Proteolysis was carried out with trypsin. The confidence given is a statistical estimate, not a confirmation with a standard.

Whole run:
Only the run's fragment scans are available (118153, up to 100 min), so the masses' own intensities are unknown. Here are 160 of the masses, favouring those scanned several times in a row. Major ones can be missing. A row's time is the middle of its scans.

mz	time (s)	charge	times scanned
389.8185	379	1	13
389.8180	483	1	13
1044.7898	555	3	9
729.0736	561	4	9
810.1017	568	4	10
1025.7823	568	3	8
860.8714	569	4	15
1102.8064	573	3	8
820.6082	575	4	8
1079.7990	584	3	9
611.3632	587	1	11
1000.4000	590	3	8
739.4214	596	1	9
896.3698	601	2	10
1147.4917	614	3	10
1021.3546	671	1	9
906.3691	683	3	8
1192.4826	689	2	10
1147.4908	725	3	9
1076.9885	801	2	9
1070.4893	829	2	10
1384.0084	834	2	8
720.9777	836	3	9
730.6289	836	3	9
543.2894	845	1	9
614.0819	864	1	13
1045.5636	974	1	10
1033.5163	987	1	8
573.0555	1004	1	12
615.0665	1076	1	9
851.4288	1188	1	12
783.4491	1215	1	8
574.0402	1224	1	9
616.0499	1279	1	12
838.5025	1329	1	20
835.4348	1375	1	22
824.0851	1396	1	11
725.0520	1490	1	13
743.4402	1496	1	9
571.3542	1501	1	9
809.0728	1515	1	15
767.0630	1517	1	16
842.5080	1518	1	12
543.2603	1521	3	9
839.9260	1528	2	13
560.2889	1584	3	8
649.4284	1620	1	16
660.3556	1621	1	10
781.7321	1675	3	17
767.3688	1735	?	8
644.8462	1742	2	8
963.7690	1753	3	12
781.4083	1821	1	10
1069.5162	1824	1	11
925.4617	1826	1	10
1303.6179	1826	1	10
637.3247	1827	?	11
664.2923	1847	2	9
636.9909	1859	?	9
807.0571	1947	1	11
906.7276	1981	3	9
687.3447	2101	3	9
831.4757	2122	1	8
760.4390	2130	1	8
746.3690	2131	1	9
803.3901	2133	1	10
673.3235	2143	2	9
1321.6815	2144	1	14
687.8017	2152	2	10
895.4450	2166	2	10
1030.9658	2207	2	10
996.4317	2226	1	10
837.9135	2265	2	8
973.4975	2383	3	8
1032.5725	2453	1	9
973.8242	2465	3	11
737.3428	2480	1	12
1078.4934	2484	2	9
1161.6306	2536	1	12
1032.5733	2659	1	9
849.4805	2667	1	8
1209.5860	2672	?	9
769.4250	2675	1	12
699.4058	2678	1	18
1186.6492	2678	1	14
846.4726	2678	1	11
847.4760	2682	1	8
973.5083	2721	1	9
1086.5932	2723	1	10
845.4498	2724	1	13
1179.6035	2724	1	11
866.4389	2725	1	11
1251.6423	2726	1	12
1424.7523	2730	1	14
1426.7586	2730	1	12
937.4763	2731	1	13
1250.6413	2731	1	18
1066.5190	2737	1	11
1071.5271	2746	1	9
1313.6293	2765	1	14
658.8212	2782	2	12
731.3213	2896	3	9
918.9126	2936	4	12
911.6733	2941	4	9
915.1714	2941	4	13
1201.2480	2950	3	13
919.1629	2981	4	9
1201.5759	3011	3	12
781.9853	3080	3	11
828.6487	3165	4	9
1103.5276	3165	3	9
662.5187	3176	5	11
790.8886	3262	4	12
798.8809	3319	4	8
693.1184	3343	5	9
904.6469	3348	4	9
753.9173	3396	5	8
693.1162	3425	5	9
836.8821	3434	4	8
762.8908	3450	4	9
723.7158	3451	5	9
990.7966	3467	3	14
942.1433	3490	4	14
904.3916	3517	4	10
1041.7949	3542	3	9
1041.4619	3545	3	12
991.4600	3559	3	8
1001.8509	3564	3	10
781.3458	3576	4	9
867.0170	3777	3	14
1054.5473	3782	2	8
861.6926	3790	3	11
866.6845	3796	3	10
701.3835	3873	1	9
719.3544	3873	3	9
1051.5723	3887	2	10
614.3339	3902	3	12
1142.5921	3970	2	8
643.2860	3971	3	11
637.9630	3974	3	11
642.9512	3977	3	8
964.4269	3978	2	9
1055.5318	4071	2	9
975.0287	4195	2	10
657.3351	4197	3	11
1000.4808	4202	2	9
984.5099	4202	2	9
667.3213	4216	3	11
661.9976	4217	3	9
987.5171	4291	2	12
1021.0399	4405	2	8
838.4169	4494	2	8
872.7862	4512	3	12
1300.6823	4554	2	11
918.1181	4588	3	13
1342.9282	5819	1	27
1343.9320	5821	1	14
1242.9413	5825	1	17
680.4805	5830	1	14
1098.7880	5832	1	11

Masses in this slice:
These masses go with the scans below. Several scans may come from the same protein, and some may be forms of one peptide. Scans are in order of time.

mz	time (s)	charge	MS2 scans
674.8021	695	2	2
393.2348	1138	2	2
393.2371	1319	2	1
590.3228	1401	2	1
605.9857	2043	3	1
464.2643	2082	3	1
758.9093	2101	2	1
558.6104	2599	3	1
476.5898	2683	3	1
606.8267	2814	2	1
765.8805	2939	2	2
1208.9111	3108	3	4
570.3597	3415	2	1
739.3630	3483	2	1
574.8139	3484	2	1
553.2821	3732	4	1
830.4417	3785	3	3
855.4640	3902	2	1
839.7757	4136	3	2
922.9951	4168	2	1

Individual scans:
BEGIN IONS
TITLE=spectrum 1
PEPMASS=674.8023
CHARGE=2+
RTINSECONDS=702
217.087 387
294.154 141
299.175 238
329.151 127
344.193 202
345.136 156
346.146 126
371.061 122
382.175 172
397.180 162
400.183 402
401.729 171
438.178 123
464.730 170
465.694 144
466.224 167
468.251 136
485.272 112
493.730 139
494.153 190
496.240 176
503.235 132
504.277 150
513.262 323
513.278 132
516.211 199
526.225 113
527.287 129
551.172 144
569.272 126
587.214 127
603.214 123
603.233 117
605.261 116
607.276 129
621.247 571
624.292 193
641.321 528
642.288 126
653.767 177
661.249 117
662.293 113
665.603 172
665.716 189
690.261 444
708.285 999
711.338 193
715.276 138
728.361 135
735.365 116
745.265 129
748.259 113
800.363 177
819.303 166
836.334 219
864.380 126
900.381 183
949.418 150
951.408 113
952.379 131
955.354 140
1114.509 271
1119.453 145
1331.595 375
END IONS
Fragment ions: [(621.247, "y6+"), (708.285, "y7+"), (836.334, "y8+"), (949.418, "y9+"), (329.151, "b3+"), (400.183, "b4+"), (513.262, "b5+"), (641.321, "b6+"), (728.361, "b7+"), (1114.509, "b11+"), (345.136, "y3-H2O+"), (603.233, "y6-H2O+"), (690.261, "y7-H2O+"), (819.303, "y8-NH3+"), (382.175, "b4-H2O+"), (496.240, "b5-NH3+"), (624.292, "b6-NH3+"), (711.338, "b7-NH3+"), (485.272, "a5+")]
Suggested sequence: VDNALQSGNSQES
Confidence in the match: firm, 99%
Other possibilities: none close

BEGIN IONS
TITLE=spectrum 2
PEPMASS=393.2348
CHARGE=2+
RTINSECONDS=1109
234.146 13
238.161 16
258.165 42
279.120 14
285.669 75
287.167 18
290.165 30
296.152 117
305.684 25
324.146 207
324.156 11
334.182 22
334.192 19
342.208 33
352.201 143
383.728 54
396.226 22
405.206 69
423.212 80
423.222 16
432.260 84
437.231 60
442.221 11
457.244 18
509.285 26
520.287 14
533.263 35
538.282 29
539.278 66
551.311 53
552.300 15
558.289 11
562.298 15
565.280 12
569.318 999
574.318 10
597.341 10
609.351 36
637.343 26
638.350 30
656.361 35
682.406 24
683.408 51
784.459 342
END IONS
Fragment ions: [(569.318, "y5+"), (682.406, "y6+"), (538.282, "b5+"), (637.343, "b6+"), (551.311, "y5-H2O+"), (552.300, "y5-NH3+"), (423.222, "b4-H2O+"), (383.728, "precursor-NH3++"), (324.156, "int(PEP)"), (638.350, "b6+ iso1"), (683.408, "y6+ iso1")]
Suggested sequence: TIPEPVK selected as M+2
Confidence in the match: fair, 75%
Other possibilities: none close

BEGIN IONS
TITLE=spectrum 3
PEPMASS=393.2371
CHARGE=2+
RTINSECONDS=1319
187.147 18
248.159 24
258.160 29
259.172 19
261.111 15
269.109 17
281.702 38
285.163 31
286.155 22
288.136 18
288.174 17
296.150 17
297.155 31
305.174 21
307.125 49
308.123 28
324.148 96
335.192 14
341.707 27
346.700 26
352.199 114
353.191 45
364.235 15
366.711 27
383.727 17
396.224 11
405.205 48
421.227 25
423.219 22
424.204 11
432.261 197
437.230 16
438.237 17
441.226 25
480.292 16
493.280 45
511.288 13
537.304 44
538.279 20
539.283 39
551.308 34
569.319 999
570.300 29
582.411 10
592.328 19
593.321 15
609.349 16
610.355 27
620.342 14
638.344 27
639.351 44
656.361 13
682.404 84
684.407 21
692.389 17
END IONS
Fragment ions: [(569.319, "y5+"), (285.163, "y5++"), (682.404, "y6+"), (341.707, "y6++"), (441.226, "b4+"), (538.279, "b5+"), (551.308, "y5-H2O+"), (423.219, "b4-H2O+"), (324.148, "int(PEP)"), (437.230, "int(IPEP)"), (539.283, "b5+ iso1")]
Suggested sequence: TIPEPVK selected as M+2
Confidence in the match: fair, 80%
Other possibilities: none close

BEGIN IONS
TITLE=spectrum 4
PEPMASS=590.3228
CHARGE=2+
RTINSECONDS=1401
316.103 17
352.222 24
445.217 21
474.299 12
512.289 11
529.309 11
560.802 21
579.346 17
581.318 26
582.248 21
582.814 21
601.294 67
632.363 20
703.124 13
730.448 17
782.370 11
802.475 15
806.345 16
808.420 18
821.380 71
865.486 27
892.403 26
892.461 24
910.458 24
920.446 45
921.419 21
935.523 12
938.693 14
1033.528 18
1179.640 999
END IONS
Fragment ions: [(579.346, "y5+"), (910.458, "y8+"), (601.294, "b5+"), (821.380, "b7+"), (920.446, "b8+"), (1033.528, "b9+"), (581.318, "precursor-H2O++"), (1179.640, "precursor+")]
Suggested sequence: RLSEDYGVLK
Confidence in the match: good, 90%
Other possibilities: none close

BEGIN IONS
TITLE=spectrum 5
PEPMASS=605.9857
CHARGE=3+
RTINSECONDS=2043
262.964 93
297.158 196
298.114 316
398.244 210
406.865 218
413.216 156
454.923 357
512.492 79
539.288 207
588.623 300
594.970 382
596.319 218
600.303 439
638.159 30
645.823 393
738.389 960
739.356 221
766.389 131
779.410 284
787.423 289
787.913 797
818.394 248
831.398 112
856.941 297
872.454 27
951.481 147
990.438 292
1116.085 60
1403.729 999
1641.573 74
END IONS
Fragment ions: no assignments
Suggested sequence: no reliable match

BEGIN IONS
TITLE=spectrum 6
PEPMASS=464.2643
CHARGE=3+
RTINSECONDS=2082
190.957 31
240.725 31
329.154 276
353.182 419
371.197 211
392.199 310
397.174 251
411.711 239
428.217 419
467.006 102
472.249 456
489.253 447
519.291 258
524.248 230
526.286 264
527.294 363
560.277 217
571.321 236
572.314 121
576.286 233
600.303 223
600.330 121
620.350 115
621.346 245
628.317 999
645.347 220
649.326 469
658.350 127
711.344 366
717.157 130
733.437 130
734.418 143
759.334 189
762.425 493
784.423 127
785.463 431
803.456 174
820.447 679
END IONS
Fragment ions: [(519.291, "y4+"), (620.350, "y5+"), (733.437, "y6+"), (820.447, "y7+"), (472.249, "b4+"), (571.321, "b5+"), (658.350, "b6+"), (572.314, "y10-H2O++")]
Suggested sequence: TKNQVSLTC(+57.02)LVK
Confidence in the match: good, 85%
Other possibilities: none close

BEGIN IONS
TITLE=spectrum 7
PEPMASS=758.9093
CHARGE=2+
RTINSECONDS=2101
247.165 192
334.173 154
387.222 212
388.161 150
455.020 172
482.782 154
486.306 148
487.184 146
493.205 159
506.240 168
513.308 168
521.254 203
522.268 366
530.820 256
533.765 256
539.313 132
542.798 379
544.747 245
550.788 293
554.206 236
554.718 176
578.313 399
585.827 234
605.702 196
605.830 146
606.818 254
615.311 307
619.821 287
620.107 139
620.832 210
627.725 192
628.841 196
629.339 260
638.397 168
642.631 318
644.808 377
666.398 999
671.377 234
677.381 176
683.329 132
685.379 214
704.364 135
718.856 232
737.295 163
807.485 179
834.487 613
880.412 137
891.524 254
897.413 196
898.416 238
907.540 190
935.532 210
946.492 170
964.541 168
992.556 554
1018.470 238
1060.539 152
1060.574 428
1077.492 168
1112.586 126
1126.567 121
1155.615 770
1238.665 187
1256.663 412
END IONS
Fragment ions: [(683.329, "y6+"), (666.398, "b6+"), (834.487, "b8+"), (935.532, "b9+"), (992.556, "b10+"), (1155.615, "b11+"), (578.313, "b11++"), (1256.663, "b12+"), (628.841, "b12++"), (685.379, "b13++"), (1238.665, "b12-H2O+"), (619.821, "b12-H2O++"), (638.397, "a6+"), (907.540, "a9+"), (629.339, "b12++ iso1")]
Suggested sequence: LVARPEPATGYTLE
Confidence in the match: firm, 99%
Other possibilities: none close

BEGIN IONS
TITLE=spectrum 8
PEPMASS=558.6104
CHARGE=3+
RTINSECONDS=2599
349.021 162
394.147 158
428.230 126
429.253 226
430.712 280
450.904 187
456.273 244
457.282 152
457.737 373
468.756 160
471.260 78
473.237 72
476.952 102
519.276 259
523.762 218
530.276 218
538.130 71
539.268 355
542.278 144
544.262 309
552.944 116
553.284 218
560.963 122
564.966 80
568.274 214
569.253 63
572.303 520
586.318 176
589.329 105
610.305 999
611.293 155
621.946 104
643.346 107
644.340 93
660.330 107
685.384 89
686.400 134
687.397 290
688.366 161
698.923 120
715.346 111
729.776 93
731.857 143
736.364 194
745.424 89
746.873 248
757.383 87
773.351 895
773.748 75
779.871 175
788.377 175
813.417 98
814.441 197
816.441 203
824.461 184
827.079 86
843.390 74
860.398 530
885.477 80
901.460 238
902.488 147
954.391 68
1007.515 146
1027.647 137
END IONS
Fragment ions: [(539.268, "y4+"), (610.305, "y5+"), (773.351, "y6+"), (860.398, "y7+"), (572.303, "b6+"), (685.384, "b7+"), (814.441, "b8+"), (901.460, "b9+"), (568.274, "b11++"), (523.762, "b10-H2O++"), (552.944, "precursor-NH3+++")]
Suggested sequence: VSAKN(+0.98)ALESYAFNMK
Confidence in the match: fair, 75%
Other possibilities: none close

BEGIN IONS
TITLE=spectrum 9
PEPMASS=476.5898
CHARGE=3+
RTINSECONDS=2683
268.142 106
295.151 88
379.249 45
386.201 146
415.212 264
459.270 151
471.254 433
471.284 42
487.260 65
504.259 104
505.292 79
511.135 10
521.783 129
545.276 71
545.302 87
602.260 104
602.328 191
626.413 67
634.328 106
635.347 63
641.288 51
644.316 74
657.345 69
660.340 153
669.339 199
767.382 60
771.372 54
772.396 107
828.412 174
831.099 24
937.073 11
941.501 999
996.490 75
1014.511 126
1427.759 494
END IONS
Fragment ions: [(505.292, "y4+"), (634.328, "y5+"), (386.201, "y6++"), (828.412, "y7+"), (941.501, "y8+"), (471.254, "y8++"), (602.328, "y10++"), (487.260, "b4+"), (1427.759, "precursor+")]
Suggested sequence: (-17.03)-QLYVLGHEAMKR
Confidence in the match: firm, 99%
Other possibilities: none close

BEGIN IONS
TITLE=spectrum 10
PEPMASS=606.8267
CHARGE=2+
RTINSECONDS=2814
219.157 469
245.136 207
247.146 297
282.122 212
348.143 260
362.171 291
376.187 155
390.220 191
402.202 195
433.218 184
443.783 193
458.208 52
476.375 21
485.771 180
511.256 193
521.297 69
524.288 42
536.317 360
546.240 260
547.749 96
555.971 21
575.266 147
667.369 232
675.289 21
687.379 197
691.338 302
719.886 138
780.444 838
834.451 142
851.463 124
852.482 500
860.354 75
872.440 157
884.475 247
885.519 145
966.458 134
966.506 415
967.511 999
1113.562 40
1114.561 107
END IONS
Fragment ions: [(536.317, "y4+"), (667.369, "y5+"), (780.444, "y6+"), (966.506, "y8+"), (1113.562, "y9+"), (247.146, "b2+"), (362.171, "b3+"), (834.451, "y7-NH3+")]
Suggested sequence: VFDAIMNFKK
Confidence in the match: firm, 99%
Other possibilities: none close

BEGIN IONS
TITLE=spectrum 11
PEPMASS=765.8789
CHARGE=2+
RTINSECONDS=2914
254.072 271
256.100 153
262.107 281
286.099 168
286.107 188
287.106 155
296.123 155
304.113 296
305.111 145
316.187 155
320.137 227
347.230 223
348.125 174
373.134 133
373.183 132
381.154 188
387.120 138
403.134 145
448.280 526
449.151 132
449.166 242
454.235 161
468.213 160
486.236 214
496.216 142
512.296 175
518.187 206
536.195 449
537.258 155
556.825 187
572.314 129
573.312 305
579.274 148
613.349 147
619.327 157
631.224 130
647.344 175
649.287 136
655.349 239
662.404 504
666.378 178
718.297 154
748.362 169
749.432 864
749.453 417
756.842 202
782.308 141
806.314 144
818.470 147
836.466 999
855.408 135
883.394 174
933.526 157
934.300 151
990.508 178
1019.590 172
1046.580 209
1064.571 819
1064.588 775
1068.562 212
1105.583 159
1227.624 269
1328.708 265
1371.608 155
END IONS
Fragment ions: [(347.230, "y3+"), (448.280, "y4+"), (662.404, "y6+"), (749.432, "y7+"), (836.466, "y8+"), (1064.588, "y10+"), (1227.624, "y11+"), (1328.708, "y12+"), (304.113, "b3+"), (782.308, "b7+"), (818.470, "y8-H2O+"), (1046.580, "y10-H2O+"), (286.107, "b3-H2O+"), (449.166, "b4-H2O+"), (316.187, "int(TLT)")]
Suggested sequence: DSTYS(+27.99)LSSTLTLSK
Confidence in the match: tentative, 55%
Other possibilities: DSTYSLS(+27.99)STLTLSK [speculative, 10%]

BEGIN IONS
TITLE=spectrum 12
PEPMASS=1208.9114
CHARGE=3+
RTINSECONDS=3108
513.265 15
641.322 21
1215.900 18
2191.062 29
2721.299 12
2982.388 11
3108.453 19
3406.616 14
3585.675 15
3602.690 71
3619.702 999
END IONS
Fragment ions: no assignments
Suggested sequence: AWDIAIATM(+15.99)KVGEVC(+57.02)HITC(+57.02)KPEYAYGSAGSPPK selected as M+1
Confidence in the match: speculative, 25%
Other possibilities: AW(+15.99)DIAIATMKVGEVC(+57.02)HITC(+57.02)KPEYAYGSAGSPPK selected as M+1 [speculative, 5%]; AWDIAIATMKVGEVC(+57.02)HITC(+57.02)KPEYAYGSAGSP(+15.99)PK selected as M+1 [speculative, 5%]; AWDIAIATMKVGEVC(+57.02)HITC(+57.02)KPEYAYGSAGSPP(+15.99)K selected as M+1 [speculative, 5%]

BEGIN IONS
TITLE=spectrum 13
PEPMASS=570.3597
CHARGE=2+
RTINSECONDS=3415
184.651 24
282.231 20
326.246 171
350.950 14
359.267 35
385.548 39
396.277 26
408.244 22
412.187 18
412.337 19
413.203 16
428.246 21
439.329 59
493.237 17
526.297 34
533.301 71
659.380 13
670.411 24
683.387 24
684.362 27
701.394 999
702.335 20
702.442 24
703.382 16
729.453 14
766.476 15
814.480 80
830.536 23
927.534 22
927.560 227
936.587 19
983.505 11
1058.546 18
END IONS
Fragment ions: [(533.301, "y5+"), (701.394, "y7+"), (814.480, "y8+"), (927.560, "y9+"), (326.246, "b3+"), (439.329, "b4+"), (683.387, "y7-H2O+"), (684.362, "y7-NH3+")]
Suggested sequence: LVLIPASSLAR
Confidence in the match: good, 85%
Other possibilities: none close

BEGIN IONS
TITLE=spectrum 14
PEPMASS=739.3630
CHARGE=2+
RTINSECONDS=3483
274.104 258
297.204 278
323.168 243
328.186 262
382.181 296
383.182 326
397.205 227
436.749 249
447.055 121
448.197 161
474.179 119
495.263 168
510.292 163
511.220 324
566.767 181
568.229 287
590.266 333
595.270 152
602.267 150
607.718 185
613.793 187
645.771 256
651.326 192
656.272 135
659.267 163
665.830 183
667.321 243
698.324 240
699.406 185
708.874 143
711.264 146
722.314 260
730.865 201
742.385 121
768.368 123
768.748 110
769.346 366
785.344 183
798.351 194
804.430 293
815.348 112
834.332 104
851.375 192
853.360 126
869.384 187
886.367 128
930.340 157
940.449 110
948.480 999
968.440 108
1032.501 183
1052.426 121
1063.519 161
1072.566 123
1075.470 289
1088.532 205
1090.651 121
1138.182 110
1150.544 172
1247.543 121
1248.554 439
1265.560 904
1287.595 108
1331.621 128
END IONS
Fragment ions: [(397.205, "y3+"), (510.292, "y4+"), (804.430, "y6+"), (948.480, "y8+"), (1063.519, "y9+"), (1150.544, "y10+"), (1265.560, "y11+"), (328.186, "b3+"), (968.440, "b9+"), (1331.621, "b12+"), (566.767, "y10-H2O++"), (1247.543, "y11-H2O+"), (1248.554, "y11-NH3+"), (730.865, "precursor-NH3++"), (495.263, "int(SFFL)")]
Suggested sequence: VLDSDGSFFLYSK
Confidence in the match: firm, 99%
Other possibilities: none close

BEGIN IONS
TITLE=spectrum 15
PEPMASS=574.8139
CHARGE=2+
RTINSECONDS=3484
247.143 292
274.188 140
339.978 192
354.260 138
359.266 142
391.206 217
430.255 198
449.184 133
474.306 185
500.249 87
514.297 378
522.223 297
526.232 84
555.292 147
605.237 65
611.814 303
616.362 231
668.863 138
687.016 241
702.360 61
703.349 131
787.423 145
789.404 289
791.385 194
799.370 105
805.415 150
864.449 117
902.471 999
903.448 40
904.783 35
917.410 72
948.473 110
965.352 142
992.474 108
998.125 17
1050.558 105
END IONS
Fragment ions: [(514.297, "y4+"), (702.360, "y6+"), (902.471, "y8+"), (247.143, "b2+")]
Suggested sequence: VFLSGMPELR
Confidence in the match: good, 85%
Other possibilities: none close

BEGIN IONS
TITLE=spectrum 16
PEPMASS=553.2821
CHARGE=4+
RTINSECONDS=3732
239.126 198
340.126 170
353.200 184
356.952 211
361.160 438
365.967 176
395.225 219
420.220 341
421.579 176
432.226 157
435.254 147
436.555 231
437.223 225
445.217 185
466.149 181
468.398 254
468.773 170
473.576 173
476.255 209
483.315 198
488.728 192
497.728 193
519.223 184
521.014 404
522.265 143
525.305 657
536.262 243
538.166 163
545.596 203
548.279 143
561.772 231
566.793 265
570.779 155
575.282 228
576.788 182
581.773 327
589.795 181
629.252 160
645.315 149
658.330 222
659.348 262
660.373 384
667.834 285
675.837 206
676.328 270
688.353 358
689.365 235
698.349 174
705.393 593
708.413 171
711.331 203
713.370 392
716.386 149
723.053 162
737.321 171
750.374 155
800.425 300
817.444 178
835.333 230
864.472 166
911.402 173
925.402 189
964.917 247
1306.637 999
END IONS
Fragment ions: no assignments
Suggested sequence: no reliable match

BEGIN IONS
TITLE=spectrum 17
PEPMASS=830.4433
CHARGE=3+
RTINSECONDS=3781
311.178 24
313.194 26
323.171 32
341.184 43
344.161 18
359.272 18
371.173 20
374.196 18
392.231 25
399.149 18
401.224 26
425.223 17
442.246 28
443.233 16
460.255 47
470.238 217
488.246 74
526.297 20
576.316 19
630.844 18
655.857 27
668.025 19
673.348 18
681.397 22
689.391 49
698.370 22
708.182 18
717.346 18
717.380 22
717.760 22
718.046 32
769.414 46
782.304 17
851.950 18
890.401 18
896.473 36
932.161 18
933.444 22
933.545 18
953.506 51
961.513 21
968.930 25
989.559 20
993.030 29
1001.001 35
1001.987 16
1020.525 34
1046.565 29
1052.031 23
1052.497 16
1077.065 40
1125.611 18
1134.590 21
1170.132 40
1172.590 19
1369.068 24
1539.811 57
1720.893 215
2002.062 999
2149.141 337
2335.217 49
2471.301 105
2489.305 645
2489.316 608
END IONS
Fragment ions: [(359.272, "y3+"), (576.316, "y5+"), (689.391, "y6+"), (989.559, "y10+"), (1046.565, "y11+"), (1720.893, "y18+"), (896.473, "y19++"), (2002.062, "y21+"), (2149.141, "y22+"), (2335.217, "y24+"), (341.184, "b4+"), (488.246, "b5+"), (769.414, "b8+"), (953.506, "b10+"), (851.950, "y18-H2O++"), (993.030, "y21-NH3++"), (323.171, "b4-H2O+"), (470.238, "b5-H2O+"), (460.255, "a5+"), (2489.305, "precursor+")]
Suggested sequence: GPSVFPLAPSSKSTSGGTAALGC(+57.02)LVK
Confidence in the match: good, 90%
Other possibilities: none close

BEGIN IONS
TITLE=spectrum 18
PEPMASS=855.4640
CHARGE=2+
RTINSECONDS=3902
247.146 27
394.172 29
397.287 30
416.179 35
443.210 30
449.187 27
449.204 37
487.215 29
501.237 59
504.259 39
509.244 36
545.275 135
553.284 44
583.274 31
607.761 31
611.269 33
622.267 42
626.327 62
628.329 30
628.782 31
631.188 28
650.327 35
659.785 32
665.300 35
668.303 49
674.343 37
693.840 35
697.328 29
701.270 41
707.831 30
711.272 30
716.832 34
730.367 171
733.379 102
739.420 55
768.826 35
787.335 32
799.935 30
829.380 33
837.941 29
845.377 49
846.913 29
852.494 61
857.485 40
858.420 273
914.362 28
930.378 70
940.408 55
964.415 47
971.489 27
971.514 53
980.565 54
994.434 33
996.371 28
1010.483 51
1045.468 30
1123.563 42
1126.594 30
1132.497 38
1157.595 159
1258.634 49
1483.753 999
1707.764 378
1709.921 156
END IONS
Fragment ions: [(730.367, "y7+"), (858.420, "y8+"), (971.514, "y9+"), (1157.595, "y10+"), (1258.634, "y11+"), (693.840, "y12++"), (1483.753, "y13+"), (739.420, "b6+"), (852.494, "b7+"), (980.565, "b8+"), (733.379, "y13-H2O++"), (1709.921, "precursor+"), (626.327, "int(PQTWL)")]
Suggested sequence: LLPQTWLQGGAPC(+57.02)LR
Confidence in the match: firm, 99%
Other possibilities: none close

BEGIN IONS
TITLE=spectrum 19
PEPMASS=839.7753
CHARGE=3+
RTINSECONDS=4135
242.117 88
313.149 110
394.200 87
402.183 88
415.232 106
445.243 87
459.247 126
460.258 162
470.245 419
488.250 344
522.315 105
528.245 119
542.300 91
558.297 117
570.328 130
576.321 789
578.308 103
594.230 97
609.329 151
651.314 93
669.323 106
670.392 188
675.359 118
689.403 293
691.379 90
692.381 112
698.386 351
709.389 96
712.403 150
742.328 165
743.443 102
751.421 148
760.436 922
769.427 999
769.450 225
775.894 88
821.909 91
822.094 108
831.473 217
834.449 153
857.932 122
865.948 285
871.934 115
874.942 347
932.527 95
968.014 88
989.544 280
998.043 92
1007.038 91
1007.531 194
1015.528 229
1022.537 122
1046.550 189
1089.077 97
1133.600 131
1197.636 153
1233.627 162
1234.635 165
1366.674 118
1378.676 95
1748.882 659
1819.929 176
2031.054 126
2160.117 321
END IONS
Against scan 17, the neutral mass is about 28.00 Da heavier. The peaks in common include that scan's b5+, b8+, y5+, y6+, y10+ and y11+. Shifted by that mass: that scan's y18+ to 1748.882.
Fragment ions: [(576.321, "y5+"), (689.403, "y6+"), (760.436, "y7+"), (831.473, "y8+"), (932.527, "y9+"), (989.544, "y10+"), (1046.550, "y11+"), (1133.600, "y12+"), (1234.635, "y13+"), (1748.882, "y18+"), (874.942, "y18++"), (1819.929, "y19+"), (1015.528, "y21++"), (1089.077, "y22++"), (242.117, "b3+"), (488.250, "b5+"), (698.386, "b7+"), (769.427, "b8+"), (558.297, "y12-H2O++"), (865.948, "y18-H2O++"), (1007.038, "y21-NH3++"), (2160.117, "y22-NH3+"), (470.245, "b5-H2O+"), (751.421, "b8-H2O+"), (1022.537, "b11-H2O+"), (1366.674, "b14-H2O+"), (460.258, "a5+"), (670.392, "a7+"), (402.183, "int(ALGC(+57.02))"), (1007.531, "y21-NH3++ iso1")]
Suggested sequence: GPSVFPLAPSSK(+27.99)STSGGTAALGC(+57.02)LVK
Confidence in the match: fair, 75%
Other possibilities: GPSVFPLAPSSKS(+27.99)TSGGTAALGC(+57.02)LVK [speculative, 5%]

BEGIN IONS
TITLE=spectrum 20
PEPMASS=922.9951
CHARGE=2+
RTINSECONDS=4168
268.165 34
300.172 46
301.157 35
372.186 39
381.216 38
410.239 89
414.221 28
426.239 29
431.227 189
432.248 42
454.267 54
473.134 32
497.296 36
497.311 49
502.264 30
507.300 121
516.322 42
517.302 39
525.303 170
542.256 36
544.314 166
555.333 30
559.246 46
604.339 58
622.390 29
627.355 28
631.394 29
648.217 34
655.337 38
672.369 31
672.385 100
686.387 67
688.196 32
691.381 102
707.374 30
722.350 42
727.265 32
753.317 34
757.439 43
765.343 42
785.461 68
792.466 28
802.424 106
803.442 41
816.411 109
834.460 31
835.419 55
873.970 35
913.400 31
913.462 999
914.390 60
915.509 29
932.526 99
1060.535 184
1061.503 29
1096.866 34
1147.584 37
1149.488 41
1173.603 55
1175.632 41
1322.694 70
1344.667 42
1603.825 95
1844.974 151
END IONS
Fragment ions: [(517.302, "y4+"), (816.411, "y7+"), (913.462, "y8+"), (1060.535, "y9+"), (1173.603, "y10+"), (1603.825, "y14+"), (802.424, "y14++"), (426.239, "b5+"), (525.303, "b6+"), (672.369, "b7+"), (785.461, "b8+"), (932.526, "b9+"), (507.300, "b6-H2O+"), (497.311, "a6+"), (1844.974, "precursor+"), (431.227, "int(PSVF)"), (544.314, "int(PSVFI)"), (691.381, "int(PSVFIF)")]
Suggested sequence: VAAPSVFIFPPSDEQLK
Confidence in the match: firm, 99%
Other possibilities: none close

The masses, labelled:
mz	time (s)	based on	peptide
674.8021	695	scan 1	VDNALQSGNSQES
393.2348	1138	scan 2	TIPEPVK selected as M+2 (uncertain)
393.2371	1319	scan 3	TIPEPVK selected as M+2 (uncertain)
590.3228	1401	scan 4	RLSEDYGVLK
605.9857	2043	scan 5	unknown
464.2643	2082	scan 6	TKNQVSLTC(+57.02)LVK
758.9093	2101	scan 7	LVARPEPATGYTLE
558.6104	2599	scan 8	VSAKN(+0.98)ALESYAFNMK (uncertain)
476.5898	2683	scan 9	(-17.03)-QLYVLGHEAMKR
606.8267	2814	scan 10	VFDAIMNFKK
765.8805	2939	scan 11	DSTYS(+27.99)LSSTLTLSK (uncertain)
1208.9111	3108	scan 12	AWDIAIATM(+15.99)KVGEVC(+57.02)HITC(+57.02)KPEYAYGSAGSPPK selected as M+1 (only a guess)
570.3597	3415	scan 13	LVLIPASSLAR
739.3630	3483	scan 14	VLDSDGSFFLYSK
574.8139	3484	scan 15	VFLSGMPELR
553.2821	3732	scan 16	unknown
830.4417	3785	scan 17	GPSVFPLAPSSKSTSGGTAALGC(+57.02)LVK
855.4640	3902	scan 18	LLPQTWLQGGAPC(+57.02)LR
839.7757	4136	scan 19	GPSVFPLAPSSK(+27.99)STSGGTAALGC(+57.02)LVK (uncertain)
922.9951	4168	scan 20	VAAPSVFIFPPSDEQLK